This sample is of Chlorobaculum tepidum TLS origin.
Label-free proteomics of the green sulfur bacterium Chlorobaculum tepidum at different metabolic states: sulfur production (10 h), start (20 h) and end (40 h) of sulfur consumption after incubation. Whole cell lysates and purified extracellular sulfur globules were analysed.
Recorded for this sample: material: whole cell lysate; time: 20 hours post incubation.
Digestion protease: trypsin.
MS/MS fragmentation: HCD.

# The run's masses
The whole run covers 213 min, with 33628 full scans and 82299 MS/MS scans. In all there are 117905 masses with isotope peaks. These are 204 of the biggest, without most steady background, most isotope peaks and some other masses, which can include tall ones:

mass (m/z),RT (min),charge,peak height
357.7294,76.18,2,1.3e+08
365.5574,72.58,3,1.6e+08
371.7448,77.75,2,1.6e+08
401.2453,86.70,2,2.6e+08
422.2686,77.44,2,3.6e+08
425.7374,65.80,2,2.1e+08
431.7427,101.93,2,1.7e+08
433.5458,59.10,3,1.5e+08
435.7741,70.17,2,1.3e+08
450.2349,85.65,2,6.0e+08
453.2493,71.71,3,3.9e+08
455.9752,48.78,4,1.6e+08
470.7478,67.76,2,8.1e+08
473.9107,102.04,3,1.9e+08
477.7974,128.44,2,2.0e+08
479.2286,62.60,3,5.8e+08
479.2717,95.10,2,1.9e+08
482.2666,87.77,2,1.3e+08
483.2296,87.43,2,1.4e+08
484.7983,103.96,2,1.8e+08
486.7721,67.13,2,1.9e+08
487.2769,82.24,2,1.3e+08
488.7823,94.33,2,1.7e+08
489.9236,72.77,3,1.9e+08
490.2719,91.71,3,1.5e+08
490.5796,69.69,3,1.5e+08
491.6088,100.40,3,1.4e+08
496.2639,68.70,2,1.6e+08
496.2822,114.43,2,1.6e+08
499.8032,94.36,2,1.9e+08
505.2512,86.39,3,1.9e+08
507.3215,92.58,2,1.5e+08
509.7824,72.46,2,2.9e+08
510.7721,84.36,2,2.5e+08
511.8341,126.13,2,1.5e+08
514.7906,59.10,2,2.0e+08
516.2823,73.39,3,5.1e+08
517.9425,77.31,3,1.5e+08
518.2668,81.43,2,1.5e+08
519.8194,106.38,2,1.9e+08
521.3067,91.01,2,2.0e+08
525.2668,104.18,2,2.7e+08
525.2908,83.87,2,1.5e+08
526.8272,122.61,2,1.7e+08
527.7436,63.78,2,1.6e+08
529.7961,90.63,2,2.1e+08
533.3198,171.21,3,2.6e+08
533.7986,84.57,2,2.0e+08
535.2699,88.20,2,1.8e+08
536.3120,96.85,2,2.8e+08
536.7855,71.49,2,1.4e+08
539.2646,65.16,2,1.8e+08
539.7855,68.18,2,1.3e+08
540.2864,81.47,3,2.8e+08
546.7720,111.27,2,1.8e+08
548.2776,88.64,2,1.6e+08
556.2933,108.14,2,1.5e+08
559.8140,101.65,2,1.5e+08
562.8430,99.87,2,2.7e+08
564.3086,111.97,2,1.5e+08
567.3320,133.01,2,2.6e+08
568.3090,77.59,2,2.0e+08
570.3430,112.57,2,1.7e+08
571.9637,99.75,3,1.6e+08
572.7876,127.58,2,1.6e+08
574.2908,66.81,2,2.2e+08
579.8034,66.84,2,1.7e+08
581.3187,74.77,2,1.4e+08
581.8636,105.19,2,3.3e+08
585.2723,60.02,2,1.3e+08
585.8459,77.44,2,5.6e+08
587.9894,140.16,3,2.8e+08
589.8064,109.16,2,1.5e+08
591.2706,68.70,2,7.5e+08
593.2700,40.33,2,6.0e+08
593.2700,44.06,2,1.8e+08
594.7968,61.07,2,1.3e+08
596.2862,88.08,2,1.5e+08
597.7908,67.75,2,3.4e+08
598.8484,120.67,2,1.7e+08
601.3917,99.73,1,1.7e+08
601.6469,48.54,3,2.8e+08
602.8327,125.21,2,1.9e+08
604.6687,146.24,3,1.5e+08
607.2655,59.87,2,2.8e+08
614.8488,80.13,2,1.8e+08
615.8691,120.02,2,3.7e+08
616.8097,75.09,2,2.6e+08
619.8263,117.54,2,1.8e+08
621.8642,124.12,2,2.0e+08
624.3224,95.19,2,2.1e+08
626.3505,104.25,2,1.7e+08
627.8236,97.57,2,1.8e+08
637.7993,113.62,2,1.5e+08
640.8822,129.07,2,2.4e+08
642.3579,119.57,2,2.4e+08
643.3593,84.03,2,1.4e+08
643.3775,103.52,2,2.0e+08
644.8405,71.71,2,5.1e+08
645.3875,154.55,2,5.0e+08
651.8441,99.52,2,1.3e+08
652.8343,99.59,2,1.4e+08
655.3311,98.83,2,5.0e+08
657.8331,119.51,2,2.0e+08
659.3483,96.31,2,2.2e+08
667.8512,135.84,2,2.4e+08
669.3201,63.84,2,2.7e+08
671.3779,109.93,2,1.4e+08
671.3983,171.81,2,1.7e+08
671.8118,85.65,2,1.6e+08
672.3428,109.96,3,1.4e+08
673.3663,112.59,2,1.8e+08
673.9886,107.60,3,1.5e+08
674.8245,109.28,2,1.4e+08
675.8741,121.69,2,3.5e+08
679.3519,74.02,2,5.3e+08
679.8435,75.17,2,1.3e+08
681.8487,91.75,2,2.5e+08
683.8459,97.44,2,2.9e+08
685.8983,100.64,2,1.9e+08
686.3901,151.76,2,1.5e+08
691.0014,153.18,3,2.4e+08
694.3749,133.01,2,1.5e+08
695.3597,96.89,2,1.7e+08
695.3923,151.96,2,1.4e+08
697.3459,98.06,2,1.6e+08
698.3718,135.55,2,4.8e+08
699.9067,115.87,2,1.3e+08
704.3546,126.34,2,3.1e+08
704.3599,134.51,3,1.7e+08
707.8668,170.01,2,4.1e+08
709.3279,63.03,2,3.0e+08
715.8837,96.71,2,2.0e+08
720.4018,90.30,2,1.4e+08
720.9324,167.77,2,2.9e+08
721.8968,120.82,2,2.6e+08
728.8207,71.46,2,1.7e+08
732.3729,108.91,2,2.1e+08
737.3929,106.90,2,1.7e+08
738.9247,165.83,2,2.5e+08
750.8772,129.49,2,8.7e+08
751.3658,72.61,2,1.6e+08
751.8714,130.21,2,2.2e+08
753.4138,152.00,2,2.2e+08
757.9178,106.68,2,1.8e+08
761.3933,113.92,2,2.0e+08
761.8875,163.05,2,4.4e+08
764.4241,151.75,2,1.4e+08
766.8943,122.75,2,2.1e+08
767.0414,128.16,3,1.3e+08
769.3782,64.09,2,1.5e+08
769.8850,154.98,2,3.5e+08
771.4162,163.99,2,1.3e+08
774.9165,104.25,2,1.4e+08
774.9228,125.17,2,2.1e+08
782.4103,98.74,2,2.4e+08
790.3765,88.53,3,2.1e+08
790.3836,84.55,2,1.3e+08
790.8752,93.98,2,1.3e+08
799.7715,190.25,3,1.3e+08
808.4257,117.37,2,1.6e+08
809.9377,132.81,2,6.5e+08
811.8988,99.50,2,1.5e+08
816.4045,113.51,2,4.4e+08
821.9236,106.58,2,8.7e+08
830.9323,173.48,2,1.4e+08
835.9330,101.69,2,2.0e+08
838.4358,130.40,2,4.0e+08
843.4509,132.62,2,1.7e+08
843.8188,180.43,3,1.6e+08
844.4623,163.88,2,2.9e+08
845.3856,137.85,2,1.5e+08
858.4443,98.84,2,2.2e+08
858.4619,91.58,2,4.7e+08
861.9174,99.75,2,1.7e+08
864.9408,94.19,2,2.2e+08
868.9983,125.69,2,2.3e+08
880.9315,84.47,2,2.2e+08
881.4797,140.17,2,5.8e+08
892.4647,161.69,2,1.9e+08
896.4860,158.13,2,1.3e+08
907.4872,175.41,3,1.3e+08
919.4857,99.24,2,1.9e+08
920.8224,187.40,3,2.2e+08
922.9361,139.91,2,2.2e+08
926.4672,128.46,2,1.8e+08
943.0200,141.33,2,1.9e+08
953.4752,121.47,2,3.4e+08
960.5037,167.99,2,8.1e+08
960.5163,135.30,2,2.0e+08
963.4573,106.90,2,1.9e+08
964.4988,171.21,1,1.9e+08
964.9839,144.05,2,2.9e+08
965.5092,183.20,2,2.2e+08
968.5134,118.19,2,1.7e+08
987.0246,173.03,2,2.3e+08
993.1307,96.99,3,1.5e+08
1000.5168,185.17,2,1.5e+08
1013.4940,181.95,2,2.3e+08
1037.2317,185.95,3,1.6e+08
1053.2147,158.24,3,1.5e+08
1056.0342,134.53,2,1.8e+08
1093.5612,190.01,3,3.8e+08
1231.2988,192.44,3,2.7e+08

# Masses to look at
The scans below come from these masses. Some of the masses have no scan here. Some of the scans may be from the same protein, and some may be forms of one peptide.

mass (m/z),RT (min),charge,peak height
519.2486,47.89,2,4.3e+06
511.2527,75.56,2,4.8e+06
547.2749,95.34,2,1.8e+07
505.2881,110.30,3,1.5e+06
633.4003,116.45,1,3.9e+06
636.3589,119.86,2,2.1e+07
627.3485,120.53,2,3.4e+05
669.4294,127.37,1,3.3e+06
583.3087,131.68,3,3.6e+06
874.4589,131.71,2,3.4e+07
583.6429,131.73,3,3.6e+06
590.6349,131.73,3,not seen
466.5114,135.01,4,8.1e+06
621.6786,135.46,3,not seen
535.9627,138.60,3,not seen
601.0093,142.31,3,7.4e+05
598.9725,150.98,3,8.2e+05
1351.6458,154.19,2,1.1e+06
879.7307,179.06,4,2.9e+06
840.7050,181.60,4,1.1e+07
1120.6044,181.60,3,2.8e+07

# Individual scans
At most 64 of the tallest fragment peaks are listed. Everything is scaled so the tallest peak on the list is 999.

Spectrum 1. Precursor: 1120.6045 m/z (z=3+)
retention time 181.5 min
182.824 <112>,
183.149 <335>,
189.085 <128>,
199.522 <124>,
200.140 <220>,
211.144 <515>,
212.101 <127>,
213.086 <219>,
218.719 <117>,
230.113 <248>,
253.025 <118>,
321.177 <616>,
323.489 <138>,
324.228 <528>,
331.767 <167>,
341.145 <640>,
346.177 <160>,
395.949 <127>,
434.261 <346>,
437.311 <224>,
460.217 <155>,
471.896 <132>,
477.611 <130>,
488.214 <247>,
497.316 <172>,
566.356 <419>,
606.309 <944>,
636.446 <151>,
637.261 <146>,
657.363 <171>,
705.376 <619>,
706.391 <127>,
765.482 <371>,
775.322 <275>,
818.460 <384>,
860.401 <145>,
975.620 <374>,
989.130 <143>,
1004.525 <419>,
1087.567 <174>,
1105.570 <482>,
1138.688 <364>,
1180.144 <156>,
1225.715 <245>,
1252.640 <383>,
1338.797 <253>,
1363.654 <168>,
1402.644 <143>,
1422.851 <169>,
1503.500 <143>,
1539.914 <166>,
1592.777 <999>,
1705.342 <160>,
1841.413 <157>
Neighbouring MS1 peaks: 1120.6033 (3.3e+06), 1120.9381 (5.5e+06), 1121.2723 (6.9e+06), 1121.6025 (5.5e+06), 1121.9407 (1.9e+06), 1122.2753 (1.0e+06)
Ranking:
* AKPLILEPIYSLTVQTPDQFTGEIVGDISSK	high
Interpreted peaks: y_3 321.177, y_4 434.261, y_6 606.309, y_7 705.376, y_8 818.460, y_10 1004.525, y_11 1105.570, y_12 1252.640, y_15 1592.777, b_2 200.140, b_6 636.446, b_7 765.482, b_9 975.620, b_10 1138.688, b_11 1225.715, b_12 1338.797, y_11-18 1087.567, internal PL-28 183.149, internal PL 211.144, internal QT-18 212.101, internal PD 213.086, internal QT 230.113, internal PLI 324.228, internal PDQ 341.145, internal PLIL 437.311, internal PDQF 488.214, internal PLILE 566.356

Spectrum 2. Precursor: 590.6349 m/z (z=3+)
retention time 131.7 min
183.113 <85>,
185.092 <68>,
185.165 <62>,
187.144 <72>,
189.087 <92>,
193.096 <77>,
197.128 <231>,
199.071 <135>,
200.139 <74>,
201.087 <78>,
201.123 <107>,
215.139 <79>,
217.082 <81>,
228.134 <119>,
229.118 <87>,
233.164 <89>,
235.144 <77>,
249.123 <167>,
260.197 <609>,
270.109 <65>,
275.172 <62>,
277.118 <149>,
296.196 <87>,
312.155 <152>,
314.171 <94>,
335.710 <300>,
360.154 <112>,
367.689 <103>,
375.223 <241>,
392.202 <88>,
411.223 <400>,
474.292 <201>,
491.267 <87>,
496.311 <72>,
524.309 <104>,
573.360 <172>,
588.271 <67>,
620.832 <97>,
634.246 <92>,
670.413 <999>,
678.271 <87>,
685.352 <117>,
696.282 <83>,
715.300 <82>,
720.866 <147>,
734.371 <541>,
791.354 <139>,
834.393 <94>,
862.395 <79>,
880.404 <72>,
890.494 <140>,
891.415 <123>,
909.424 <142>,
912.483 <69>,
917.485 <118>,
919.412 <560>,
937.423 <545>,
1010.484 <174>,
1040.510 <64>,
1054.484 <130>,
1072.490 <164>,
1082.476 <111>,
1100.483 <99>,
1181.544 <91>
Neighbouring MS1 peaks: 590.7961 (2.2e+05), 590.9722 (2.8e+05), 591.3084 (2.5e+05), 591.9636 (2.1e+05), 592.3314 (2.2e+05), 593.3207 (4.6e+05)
Ranking:
* ESIAEGSLAGYPVVDLK with a sodium ion in place of a proton (+21.982 Da); the site is not settled	fairly high
Interpreted peaks: y_2 260.197, y_3 375.223, y_4 474.292, y_5 573.360, y_6 670.413, y_6^2 335.710, y_8 890.494, y_13^2 685.352, y_14^2 720.866, b_2 217.082, b_7 696.282, b_9 880.404, b_10 937.423, b_11 1100.483, b_2-18 199.071, b_3-18 312.155, b_7-18 678.271, b_8-18 791.354, b_9-18 862.395, b_10-18 919.412, b_11-18 1082.476, a_2 189.087, a_10 909.424, a_11 1072.490, internal SI-18 183.113, internal PV 197.128, internal SI 201.123, internal DL 229.118, internal PVV 296.196, internal VVD 314.171, internal PVVD 411.223, internal PVVDL 524.309

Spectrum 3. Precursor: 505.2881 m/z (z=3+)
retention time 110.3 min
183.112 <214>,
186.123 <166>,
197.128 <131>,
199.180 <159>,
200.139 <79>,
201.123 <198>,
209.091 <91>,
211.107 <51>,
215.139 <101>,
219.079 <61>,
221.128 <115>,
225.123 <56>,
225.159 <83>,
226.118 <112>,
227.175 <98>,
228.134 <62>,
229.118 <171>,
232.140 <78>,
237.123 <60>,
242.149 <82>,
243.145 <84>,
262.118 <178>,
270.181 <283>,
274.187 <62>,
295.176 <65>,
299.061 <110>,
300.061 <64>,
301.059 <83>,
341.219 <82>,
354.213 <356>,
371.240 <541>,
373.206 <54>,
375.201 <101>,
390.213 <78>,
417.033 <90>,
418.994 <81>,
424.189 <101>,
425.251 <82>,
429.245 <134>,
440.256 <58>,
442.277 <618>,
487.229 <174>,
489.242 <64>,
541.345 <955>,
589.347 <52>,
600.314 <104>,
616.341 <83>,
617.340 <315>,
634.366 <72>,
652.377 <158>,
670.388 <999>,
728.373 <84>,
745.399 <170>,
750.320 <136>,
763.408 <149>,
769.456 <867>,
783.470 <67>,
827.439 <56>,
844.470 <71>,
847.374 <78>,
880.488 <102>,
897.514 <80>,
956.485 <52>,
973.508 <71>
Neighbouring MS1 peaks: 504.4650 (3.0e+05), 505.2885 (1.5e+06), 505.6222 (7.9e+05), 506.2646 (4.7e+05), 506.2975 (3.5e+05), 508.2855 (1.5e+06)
Ranking:
* NKFNIQVEVAPVR	high
Interpreted peaks: y_2 274.187, y_3 371.240, y_3^2 186.123, y_4 442.277, y_5 541.345, y_6 670.388, y_7 769.456, y_8 897.514, b_2 243.145, b_3 390.213, b_5 617.340, b_6 745.399, b_6^2 373.206, b_7 844.470, b_8 973.508, y_3-17 354.213, y_4-17 425.251, y_6-18 652.377, y_8-17 880.488, y_8-18^2 440.256, b_2-17 226.118, b_4-17 487.229, b_5-17 600.314, b_6-17 728.373, b_7-17 827.439, b_8-17 956.485, a_5 589.347, internal PV 197.128, internal NI-28 200.139, internal VE-28 201.123, internal VE-18 211.107, internal NI 228.134, internal VE 229.118, internal IQ 242.149, internal FN 262.118, internal IQV 341.219, internal FNI 375.201

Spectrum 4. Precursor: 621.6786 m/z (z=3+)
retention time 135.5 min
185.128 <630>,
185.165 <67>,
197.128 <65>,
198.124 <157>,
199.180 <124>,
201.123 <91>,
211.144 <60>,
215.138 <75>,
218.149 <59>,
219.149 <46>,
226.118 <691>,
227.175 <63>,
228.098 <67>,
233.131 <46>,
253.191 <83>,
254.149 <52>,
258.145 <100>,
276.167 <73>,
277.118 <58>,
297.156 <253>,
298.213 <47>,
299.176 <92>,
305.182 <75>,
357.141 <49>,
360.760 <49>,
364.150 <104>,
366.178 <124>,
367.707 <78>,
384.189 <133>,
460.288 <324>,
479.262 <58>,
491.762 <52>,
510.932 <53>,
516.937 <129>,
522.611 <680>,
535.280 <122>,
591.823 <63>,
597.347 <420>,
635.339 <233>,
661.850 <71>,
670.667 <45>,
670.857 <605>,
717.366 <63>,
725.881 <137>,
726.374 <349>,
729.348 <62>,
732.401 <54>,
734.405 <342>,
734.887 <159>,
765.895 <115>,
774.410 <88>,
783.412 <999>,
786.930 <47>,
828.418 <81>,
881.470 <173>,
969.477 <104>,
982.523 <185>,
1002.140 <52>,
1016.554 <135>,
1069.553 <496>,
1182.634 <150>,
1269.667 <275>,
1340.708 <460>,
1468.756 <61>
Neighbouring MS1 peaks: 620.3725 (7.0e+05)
Ranking:
* ALIPQASLSTFHHALTR	high
Interpreted peaks: y_2 276.167, y_4 460.288, y_5 597.347, y_5^2 299.176, y_6 734.405, y_6^2 367.707, y_7 881.470, y_8 982.523, y_8^2 491.762, y_9 1069.553, y_9^2 535.280, y_10 1182.634, y_10^2 591.823, y_11 1269.667, y_11^2 635.339, y_12 1340.708, y_12^2 670.857, y_13 1468.756, y_13^2 734.887, y_14^2 783.412, y_14^3 522.611, b_2 185.128, b_3 298.213, y_12-18^2 661.850, y_13-18^2 725.881, y_13-17^2 726.374, y_14-18^2 774.410, internal LT-18 197.128, internal PQ-28 198.124, internal LI-28 199.180, internal SL 201.123, internal IP 211.144, internal LT 215.138, internal PQ 226.118, internal LI 227.175, internal PQA 297.156, internal PQAS 384.189

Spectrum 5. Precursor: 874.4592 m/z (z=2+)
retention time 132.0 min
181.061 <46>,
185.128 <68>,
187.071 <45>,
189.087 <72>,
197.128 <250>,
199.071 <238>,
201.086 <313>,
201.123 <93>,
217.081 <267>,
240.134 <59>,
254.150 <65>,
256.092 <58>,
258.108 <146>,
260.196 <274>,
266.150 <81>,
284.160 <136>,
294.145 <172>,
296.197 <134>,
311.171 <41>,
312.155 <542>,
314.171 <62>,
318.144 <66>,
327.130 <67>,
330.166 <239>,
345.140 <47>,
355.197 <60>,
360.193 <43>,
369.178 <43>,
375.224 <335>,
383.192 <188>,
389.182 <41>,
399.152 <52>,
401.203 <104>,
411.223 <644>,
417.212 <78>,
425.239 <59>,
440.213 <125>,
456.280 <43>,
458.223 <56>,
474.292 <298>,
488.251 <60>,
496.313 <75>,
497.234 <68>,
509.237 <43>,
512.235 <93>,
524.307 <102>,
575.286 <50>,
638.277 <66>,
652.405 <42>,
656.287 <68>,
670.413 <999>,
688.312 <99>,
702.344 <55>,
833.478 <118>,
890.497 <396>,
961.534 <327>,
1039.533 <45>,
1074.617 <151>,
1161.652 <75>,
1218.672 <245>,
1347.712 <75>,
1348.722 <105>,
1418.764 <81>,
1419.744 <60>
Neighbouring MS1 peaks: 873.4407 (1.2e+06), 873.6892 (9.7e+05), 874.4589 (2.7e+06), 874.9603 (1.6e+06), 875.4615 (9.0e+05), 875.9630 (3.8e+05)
Relative to scan 2, this peptide measures about 21.98 Da lighter. The peaks in common include that scan's b_2, y_2, y_3, y_4, y_6 and y_8.
Ranking:
* ESIAEGSLAGYPVVDLK	high
Interpreted peaks: y_2 260.196, y_3 375.224, y_4 474.292, y_6 670.413, y_7 833.478, y_8 890.497, y_9 961.534, y_10 1074.617, y_11 1161.652, y_12 1218.672, y_13 1347.712, b_2 217.081, b_3 330.166, b_4 401.203, y_4-18 456.280, y_6-18 652.405, b_2-18 199.071, b_3-18 312.155, b_4-18 383.192, b_5-18 512.235, b_7-18 656.287, a_2 189.087, internal IA 185.128, internal EG 187.071, internal PV 197.128, internal AE 201.086, internal SI 201.123, internal AEG 258.108, internal PVV 296.197, internal IAE 314.171, internal GYP 318.144, internal AEGS 345.140, internal YPV 360.193, internal AGYP 389.182, internal PVVD 411.223, internal GYPV 417.212, internal PVVDL 524.307, y_13 isotope 1348.722

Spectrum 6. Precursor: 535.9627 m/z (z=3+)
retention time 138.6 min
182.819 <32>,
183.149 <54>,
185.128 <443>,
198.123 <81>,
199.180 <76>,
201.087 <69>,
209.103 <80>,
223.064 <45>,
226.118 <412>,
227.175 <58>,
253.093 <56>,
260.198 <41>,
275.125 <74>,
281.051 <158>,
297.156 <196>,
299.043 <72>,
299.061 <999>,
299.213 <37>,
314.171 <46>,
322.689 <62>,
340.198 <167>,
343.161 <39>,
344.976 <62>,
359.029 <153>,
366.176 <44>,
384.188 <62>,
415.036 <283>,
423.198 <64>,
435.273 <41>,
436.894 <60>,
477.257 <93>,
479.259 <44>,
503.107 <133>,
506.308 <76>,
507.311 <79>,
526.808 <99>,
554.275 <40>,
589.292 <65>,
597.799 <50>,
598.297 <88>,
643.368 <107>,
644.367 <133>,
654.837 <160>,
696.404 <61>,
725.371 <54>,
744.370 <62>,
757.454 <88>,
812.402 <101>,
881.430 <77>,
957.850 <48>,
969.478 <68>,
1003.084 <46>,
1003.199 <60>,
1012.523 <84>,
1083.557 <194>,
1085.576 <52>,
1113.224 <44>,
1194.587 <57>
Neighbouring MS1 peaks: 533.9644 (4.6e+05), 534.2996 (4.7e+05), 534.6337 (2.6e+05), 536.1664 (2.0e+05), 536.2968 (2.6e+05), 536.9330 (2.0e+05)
Compared with scan 4, the neutral mass is about 257.15 Da lighter. The peaks in common include scan 4's b_2. Shifted by that mass: scan 4's y_5 to 340.198 (y_3 here), y_6 to 477.257 (y_4 here), y_8 to 725.371 (y_6 here), y_9 to 812.402 (y_7 here), y_11 to 1012.523 (y_9 here).
Ranking:
* ALIPQASLSTFHHAL	high
Interpreted peaks: y_3 340.198, y_4 477.257, y_6 725.371, y_7 812.402, y_9 1012.523, y_10 1083.557, y_12^2 654.837, y_12^3 436.894, b_2 185.128, y_11-17 1194.587, y_11-17^2 597.799, internal PQA 297.156, internal PQAS 384.188

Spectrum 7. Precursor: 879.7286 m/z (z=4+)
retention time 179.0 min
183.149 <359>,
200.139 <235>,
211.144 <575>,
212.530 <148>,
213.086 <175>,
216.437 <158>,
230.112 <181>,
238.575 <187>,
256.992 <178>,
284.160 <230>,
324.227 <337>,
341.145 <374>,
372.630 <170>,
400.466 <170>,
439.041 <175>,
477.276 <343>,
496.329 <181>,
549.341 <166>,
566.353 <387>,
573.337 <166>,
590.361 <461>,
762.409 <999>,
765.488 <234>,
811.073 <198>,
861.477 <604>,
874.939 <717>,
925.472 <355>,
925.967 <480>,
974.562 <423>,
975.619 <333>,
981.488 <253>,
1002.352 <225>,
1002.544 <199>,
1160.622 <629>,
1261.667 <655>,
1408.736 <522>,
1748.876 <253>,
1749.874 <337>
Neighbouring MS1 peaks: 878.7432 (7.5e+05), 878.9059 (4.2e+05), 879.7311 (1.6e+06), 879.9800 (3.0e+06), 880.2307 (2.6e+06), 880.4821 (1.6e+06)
Relative to scan 1, the neutral mass is about 156.09 Da heavier. Shared peaks include scan 1's b_2, b_7 and b_9. Moved by the same mass: that scan's y_3 to 477.276 (y_4 here), y_4 to 590.361 (y_5 here), y_6 to 762.409 (y_7 here), y_7 to 861.477 (y_8 here), y_8 to 974.562 (y_9 here).
Ranking:
* AKPLILEPIYSLTVQTPDQFTGEIVGDISSKR	fairly high
Interpreted peaks: y_4 477.276, y_5 590.361, y_7 762.409, y_8 861.477, y_9 974.562, y_11 1160.622, y_12 1261.667, y_13 1408.736, y_16 1748.876, y_16^2 874.939, y_17^2 925.472, b_2 200.139, b_7 765.488, b_9 975.619, y_5-17 573.337, internal PL-28 183.149, internal PL 211.144, internal PD 213.086, internal QT 230.112, internal PLI 324.227, internal PDQ 341.145, internal PLILE 566.353, y_17^2 isotope 925.967, y_16 isotope 1749.874

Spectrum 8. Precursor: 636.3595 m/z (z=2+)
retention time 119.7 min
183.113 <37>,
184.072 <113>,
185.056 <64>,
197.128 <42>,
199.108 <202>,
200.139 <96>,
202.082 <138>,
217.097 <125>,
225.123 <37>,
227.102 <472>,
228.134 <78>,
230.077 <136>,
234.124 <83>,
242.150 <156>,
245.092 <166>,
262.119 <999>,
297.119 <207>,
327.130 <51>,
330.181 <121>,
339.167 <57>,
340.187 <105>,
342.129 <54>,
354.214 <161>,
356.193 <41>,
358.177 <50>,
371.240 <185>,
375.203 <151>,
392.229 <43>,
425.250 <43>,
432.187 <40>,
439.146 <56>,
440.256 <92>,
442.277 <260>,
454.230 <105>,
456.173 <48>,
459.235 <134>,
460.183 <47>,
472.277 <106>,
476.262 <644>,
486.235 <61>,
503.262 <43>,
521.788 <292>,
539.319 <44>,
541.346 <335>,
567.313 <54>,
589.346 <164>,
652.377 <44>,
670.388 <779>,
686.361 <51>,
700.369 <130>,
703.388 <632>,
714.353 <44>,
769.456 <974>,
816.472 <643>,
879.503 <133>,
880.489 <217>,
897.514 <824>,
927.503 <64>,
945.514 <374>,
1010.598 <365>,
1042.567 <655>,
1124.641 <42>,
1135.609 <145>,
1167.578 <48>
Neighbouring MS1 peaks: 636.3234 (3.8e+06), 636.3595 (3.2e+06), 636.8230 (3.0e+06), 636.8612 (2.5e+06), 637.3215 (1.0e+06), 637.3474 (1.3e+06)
Relative to scan 3, this peptide measures about 242.14 Da lighter. Shared peaks include that scan's y_3, y_4, y_5, y_6, y_7 and y_8. Shifted by that mass: scan 3's b_5 to 375.203 (b_3 here), b_6 to 503.262 (b_4 here).
Ranking:
* FNIQVEVAPVR	high
Interpreted peaks: y_3 371.240, y_4 442.277, y_5 541.346, y_6 670.388, y_7 769.456, y_8 897.514, y_9 1010.598, y_10 1124.641, b_2 262.119, b_3 375.203, b_4 503.262, y_3-17 354.214, y_4-17 425.250, y_6-18 652.377, y_8-18 879.503, y_8-17 880.489, y_8-18^2 440.256, b_2-17 245.092, b_3-17 358.177, b_4-17 486.235, a_2 234.124, internal PV 197.128, internal NI-28 200.139, internal NI 228.134, internal IQ 242.150, internal NIQ 356.193
Likely also present: NDPEINLPGFR, 2+, precursor 636.32. Ions: b_2 230.077, b_3 327.130, b_4 456.173, y_4 476.262, y_5 589.346, y_6 703.388, y_7 816.472, y_8 945.514, y_9 1042.567

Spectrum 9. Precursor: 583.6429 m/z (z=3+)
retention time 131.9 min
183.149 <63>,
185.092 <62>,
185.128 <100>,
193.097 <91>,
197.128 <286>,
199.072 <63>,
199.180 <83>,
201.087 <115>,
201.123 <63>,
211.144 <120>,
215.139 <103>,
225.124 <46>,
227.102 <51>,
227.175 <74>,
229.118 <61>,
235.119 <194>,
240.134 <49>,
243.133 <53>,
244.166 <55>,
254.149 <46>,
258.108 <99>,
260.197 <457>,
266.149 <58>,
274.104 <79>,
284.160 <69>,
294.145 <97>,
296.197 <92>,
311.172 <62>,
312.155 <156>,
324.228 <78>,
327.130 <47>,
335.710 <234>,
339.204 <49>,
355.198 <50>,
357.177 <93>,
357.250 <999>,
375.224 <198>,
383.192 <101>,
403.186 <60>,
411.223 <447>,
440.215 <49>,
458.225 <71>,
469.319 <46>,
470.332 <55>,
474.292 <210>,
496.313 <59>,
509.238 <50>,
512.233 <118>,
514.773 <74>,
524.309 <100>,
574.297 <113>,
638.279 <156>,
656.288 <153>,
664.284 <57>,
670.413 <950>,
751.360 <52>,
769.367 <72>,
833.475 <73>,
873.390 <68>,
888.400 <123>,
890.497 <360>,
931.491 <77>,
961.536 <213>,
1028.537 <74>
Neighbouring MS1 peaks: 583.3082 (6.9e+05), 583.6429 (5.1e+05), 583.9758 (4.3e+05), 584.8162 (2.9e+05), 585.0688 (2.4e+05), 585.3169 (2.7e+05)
Ranking:
* ESIAEGSLAGYPVVDLK at M+1	fairly high
Interpreted peaks: y_2 260.197, y_3 375.224, y_4 474.292, y_6 670.413, y_6^2 335.710, y_7 833.475, y_8 890.497, y_9 961.536, b_2-18 199.072, b_3-18 312.155, b_4-18 383.192, b_5-18 512.233, b_7-18 656.288, b_8-18 769.367, internal AEG 258.108, internal EGS 274.104, internal PVV 296.197, internal PVVD 411.223, internal PVVDL 524.309

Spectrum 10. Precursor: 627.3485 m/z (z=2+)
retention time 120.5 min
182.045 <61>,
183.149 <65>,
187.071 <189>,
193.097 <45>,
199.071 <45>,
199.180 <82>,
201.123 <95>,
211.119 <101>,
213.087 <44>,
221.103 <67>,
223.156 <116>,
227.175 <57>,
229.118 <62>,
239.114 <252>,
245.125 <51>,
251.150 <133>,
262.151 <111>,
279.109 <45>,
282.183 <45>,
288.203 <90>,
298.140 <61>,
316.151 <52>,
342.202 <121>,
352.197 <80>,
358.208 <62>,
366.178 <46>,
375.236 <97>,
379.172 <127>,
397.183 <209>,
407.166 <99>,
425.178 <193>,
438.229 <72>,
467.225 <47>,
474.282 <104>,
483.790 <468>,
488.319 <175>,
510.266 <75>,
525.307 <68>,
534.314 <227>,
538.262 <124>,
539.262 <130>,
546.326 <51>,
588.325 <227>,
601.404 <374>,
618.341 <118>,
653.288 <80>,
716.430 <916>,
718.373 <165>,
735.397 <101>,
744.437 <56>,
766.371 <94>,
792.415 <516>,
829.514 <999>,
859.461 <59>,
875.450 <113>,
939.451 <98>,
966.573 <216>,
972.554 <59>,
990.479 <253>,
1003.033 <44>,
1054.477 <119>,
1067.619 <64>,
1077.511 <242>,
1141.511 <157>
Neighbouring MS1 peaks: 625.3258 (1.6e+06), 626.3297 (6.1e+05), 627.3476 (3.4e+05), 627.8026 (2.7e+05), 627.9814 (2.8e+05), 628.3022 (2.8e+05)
Ranking:
* GETHLDIIISR	high
Interpreted peaks: y_2 262.151, y_3 375.236, y_4 488.319, y_5 601.404, y_6 716.430, y_7 829.514, y_8 966.573, y_8^2 483.790, y_9 1067.619, y_9^2 534.314, b_2 187.071, b_4 425.178, b_5 538.262, b_6 653.288, b_7 766.371, y_2-17 245.125, y_3-17 358.208, y_9-18^2 525.307, b_4-18 407.166, a_4 397.183, a_5 510.266, precursor-18^2 618.341, internal II-28 199.180, internal IS 201.123, internal TH-28 211.119, internal TH-18 221.103, internal HL-28 223.156, internal II 227.175, internal LD 229.118, internal TH 239.114, internal HL 251.150, internal LDI 342.202, internal THL 352.197, internal HLD 366.178, internal THLD 467.225

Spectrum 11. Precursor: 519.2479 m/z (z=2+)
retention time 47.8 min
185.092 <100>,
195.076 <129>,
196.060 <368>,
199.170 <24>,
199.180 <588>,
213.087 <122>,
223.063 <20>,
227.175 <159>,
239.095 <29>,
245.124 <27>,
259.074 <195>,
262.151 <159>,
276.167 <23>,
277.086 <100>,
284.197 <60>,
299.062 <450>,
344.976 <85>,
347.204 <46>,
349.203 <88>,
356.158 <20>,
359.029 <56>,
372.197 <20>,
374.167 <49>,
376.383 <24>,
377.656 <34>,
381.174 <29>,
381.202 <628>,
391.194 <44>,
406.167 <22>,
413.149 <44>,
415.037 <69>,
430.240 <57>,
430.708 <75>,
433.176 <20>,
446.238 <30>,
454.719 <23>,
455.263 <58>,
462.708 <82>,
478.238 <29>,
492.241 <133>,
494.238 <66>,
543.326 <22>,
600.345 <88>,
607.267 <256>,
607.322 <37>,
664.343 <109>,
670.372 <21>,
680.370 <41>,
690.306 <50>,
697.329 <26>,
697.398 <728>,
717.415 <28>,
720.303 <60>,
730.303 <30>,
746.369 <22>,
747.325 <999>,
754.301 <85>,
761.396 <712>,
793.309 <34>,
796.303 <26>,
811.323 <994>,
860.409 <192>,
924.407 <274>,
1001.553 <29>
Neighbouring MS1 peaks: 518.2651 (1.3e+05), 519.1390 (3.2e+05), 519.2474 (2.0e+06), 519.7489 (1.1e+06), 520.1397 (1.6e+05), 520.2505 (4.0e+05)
Ranking:
* ILGM(ox)DTESR	high
Interpreted peaks: y_2 262.151, y_3 391.194, y_4 492.241, y_5 607.267, y_6 754.301, y_6^2 377.656, y_7 811.323, y_7^2 406.167, y_8 924.407, y_8^2 462.708, b_2 227.175, b_3 284.197, y_2-17 245.124, y_3-17 374.167, y_6-64 690.306, y_7-64 747.325, y_7-18 793.309, y_8-64 860.409, y_8-64^2 430.708, a_2 199.180, internal LGM(ox)D 433.176
Likely also present: EM(ox)PGLM(ox)ATR, 2+, precursor 519.24. Ions: y_2 276.167, b_2 277.086, y_3 347.204, y_4 494.238, y_5 607.322, y_6 664.343, y_7 761.396

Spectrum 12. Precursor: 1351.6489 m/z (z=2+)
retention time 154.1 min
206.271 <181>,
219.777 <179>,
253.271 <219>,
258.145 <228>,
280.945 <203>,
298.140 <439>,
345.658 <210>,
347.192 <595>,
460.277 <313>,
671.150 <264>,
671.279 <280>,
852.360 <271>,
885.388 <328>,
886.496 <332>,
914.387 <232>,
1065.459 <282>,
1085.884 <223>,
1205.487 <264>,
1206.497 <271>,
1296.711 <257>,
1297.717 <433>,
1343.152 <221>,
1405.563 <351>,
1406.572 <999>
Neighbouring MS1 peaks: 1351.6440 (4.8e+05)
Ranking:
* YNYTFSHYEEAPAEIANQLIAEK at M+1	low
Interpreted peaks: y_3 347.192, y_4 460.277, y_8 886.496, y_12 1296.711, b_9 1205.487, b_11 1405.563, y_2-18 258.145, b_5-18 671.279, internal EAP 298.140, b_9 isotope 1206.497, y_12 isotope 1297.717, b_11 isotope 1406.572

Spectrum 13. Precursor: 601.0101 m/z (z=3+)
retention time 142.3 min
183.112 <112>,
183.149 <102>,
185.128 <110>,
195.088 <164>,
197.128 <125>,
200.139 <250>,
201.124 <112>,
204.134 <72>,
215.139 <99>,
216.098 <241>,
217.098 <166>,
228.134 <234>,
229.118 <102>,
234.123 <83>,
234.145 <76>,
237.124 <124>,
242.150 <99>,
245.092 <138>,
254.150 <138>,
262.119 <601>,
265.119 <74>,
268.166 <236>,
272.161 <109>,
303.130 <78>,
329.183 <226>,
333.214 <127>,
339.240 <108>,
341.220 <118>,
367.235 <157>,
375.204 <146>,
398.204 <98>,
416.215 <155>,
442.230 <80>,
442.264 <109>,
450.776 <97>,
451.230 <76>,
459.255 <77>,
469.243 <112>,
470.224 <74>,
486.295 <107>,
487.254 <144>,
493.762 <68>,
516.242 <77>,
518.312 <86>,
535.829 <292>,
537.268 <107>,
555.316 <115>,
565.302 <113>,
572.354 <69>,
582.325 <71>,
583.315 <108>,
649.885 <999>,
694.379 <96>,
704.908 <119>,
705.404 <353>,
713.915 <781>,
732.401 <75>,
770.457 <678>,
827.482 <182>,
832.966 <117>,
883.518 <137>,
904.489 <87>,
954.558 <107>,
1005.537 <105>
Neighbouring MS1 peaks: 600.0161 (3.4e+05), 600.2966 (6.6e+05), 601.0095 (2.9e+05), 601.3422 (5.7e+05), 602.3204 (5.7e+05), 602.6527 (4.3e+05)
Ranking:
* FNIQVEVAPVRIPYR	high
Interpreted peaks: y_7^2 450.776, y_8^2 486.295, y_9^2 535.829, y_11^2 649.885, y_12^2 713.915, y_13^2 770.457, y_14^2 827.482, b_2 262.119, b_3 375.204, y_7-17 883.518, y_7-17^2 442.264, y_8-17 954.558, y_12-18^2 704.908, y_12-17^2 705.404, b_2-17 245.092, a_2 234.123, internal PV 197.128, internal NI-28 200.139, internal VE-28 201.124, internal NI 228.134, internal VE 229.118, internal IQ 242.150, internal VAP 268.166, internal IQV 341.220, internal VAPV 367.235

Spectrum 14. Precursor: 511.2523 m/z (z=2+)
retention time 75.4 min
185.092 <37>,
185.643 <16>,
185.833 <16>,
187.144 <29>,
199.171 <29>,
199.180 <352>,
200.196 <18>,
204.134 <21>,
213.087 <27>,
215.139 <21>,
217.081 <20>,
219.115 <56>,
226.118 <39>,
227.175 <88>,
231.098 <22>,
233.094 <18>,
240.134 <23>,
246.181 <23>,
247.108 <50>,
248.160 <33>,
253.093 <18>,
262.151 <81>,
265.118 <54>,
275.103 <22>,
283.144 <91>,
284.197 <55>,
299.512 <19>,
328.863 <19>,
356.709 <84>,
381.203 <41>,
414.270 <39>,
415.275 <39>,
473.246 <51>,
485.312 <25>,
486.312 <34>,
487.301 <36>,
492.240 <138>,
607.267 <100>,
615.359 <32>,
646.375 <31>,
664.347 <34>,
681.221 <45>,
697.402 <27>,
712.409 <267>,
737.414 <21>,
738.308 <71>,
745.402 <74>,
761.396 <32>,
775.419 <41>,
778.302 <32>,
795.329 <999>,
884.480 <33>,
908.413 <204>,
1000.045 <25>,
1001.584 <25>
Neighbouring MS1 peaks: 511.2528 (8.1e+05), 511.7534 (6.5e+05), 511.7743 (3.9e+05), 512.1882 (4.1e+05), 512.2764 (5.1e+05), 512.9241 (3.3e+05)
Compared with scan 11, the neutral mass is about 15.99 Da lighter. The peaks in common include that scan's b_2, b_3, y_2, y_4 and y_5. Moved by the same mass: that scan's y_6 to 738.308, y_7 to 795.329, y_8 to 908.413.
Ranking:
* ILGMDTESR	high
Interpreted peaks: y_2 262.151, y_4 492.240, y_5 607.267, y_6 738.308, y_7 795.329, y_8 908.413, b_2 227.175, b_3 284.197, y_7-17 778.302, a_2 199.180, internal TE-18 213.087, internal DT 217.081, internal TE 231.098

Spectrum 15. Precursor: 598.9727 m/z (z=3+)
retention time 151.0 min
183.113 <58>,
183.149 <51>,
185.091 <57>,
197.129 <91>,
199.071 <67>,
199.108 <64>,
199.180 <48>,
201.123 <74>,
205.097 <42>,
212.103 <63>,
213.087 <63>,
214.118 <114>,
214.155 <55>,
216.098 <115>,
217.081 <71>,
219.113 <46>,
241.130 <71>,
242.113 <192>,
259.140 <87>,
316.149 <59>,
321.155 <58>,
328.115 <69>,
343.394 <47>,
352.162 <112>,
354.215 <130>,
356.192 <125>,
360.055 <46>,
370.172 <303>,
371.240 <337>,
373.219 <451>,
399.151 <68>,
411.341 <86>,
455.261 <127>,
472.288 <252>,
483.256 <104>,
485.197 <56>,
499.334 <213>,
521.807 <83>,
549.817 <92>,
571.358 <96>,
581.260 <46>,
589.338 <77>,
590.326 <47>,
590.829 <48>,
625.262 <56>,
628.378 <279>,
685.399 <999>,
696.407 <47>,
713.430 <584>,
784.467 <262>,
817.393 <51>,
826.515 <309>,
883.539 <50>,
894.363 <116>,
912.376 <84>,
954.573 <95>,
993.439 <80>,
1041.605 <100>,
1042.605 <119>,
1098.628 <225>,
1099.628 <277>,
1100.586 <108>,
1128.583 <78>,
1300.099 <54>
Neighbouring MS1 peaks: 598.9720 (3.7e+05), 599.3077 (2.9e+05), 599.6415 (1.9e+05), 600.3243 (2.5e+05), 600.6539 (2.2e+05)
Ranking:
* GSGFEFASEVVGGVVPTR	high
Interpreted peaks: y_3 373.219, y_4 472.288, y_5 571.358, y_6 628.378, y_7 685.399, y_8 784.467, y_9 883.539, b_6 625.262, b_9 912.376, y_2-17 259.140, y_3-17 356.192, y_4-17 455.261, b_9-18 894.363, b_10-18 993.439, internal VGG 214.118, internal SEV 316.149

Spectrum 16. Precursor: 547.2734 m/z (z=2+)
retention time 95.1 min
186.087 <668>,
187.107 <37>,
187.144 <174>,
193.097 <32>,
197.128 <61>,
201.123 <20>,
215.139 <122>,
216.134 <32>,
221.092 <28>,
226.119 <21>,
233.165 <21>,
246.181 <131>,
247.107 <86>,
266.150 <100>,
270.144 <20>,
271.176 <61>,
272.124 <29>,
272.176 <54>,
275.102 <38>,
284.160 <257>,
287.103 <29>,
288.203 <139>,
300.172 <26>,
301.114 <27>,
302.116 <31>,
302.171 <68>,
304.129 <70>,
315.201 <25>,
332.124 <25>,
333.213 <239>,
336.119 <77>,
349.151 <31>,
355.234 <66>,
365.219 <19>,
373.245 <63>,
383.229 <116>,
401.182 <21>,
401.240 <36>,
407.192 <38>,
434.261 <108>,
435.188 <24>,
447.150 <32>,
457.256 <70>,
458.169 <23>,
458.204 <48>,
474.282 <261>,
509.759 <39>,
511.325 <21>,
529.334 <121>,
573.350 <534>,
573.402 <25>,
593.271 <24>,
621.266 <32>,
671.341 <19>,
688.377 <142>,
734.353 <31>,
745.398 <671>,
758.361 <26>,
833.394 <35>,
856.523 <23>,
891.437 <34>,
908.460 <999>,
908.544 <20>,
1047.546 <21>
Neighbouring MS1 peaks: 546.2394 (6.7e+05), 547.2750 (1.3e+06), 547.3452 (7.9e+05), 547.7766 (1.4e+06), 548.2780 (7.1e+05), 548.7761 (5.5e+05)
Ranking:
* GQYGDVWIR	high
Interpreted peaks: y_2 288.203, y_3 474.282, y_4 573.350, y_5 688.377, y_6 745.398, y_7 908.460, b_2 186.087, b_3 349.151, y_2-17 271.176, y_3-17 457.256, y_7-17 891.437, y_8-18^2 509.759, b_3-17 332.124, internal YG-28 193.097, internal YG 221.092, internal GDV 272.124, internal WI-28 272.176, internal WI 300.172, internal YGD 336.119, internal DVW 401.182, internal YGDV 435.188, internal GDVW 458.204

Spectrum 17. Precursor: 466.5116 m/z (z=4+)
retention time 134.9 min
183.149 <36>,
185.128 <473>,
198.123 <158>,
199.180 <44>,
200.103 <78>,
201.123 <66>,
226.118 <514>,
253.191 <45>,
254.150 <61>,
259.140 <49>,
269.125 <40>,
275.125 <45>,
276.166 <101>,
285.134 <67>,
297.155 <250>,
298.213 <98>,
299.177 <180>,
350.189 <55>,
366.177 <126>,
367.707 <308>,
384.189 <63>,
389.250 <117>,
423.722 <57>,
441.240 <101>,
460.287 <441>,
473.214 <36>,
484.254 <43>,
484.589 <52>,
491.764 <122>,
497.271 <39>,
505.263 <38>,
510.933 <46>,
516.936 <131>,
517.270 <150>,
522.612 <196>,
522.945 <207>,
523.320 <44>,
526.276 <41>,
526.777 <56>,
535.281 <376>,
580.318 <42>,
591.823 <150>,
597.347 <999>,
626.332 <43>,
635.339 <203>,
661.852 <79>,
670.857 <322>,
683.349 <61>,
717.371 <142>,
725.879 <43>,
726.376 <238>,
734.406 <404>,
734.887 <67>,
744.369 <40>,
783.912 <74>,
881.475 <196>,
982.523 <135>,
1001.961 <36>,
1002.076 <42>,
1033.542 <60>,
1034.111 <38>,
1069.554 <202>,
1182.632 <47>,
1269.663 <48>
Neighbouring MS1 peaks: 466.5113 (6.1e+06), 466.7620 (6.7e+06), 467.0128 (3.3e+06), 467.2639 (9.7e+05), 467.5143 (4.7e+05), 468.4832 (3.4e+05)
Same neutral mass as scan 4, in a different charge state. Recurring here: scan 4's y_9^2, y_10, y_10^2, y_11, y_11^2, y_12^2, y_13^2 and y_14^3.
Ranking:
* ALIPQASLSTFHHALTR	high
Interpreted peaks: y_2 276.166, y_3 389.250, y_4 460.287, y_5 597.347, y_5^2 299.177, y_6 734.406, y_6^2 367.707, y_7 881.475, y_7^2 441.240, y_8 982.523, y_8^2 491.764, y_9 1069.554, y_9^2 535.281, y_10 1182.632, y_10^2 591.823, y_11 1269.663, y_11^2 635.339, y_12^2 670.857, y_13^2 734.887, y_14^3 522.612, b_2 185.128, b_3 298.213, b_5 523.320, y_2-17 259.140, y_5-17 580.318, y_9-18^2 526.276, y_11-18^2 626.332, y_12-18^2 661.852, y_13-18^2 725.879, y_13-17^2 726.376, internal PQ-28 198.123, internal QA 200.103, internal SL 201.123, internal PQ 226.118, internal HH 275.125, internal FH 285.134, internal PQA 297.155, internal PQAS 384.189, internal STFH 473.214, internal PQASL 497.271, y_14^3 isotope 522.945

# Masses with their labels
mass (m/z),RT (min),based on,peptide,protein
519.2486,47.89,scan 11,ILGM(ox)DTESR,fusA-2
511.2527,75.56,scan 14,ILGMDTESR,fusA-2
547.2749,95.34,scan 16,GQYGDVWIR,fusA-2
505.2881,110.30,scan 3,NKFNIQVEVAPVR,fusA-2
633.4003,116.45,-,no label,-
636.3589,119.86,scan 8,FNIQVEVAPVR,fusA-2
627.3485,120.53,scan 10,GETHLDIIISR,fusA-2
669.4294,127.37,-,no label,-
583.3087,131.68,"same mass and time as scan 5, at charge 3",ESIAEGSLAGYPVVDLK,fusA-2
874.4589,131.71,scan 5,ESIAEGSLAGYPVVDLK,fusA-2
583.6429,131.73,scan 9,ESIAEGSLAGYPVVDLK at M+1,fusA-2
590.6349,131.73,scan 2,"ESIAEGSLAGYPVVDLK plus a sodium ion in place of a proton (+21.982 Da), site not determined",fusA-2
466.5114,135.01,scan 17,ALIPQASLSTFHHALTR,fusA-2
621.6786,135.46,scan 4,ALIPQASLSTFHHALTR,fusA-2
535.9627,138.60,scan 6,ALIPQASLSTFHHAL,fusA-2
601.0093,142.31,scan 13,FNIQVEVAPVRIPYR,fusA-2
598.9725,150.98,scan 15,GSGFEFASEVVGGVVPTR,fusA-2
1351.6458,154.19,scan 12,YNYTFSHYEEAPAEIANQLIAEK at M+1 (uncertain),"fusA-2, if the peptide is right"
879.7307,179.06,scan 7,AKPLILEPIYSLTVQTPDQFTGEIVGDISSKR,fusA-2
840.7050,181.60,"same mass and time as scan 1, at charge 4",AKPLILEPIYSLTVQTPDQFTGEIVGDISSK,fusA-2
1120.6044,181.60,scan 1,AKPLILEPIYSLTVQTPDQFTGEIVGDISSK,fusA-2

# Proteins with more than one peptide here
- Scans 1, 2, 3, 4, 5, 6, 7, 8, 9, 10, 11, 13, 14, 15, 16 and 17: 12 peptides of Elongation factor G (fusA-2, Q8KG26). These scans cover residues 452-462, 465-481, 502-510, 517-534, 545-561, 594-625, 628-636 and 642-658 of its 692 residues. Scan 12 may belong here too.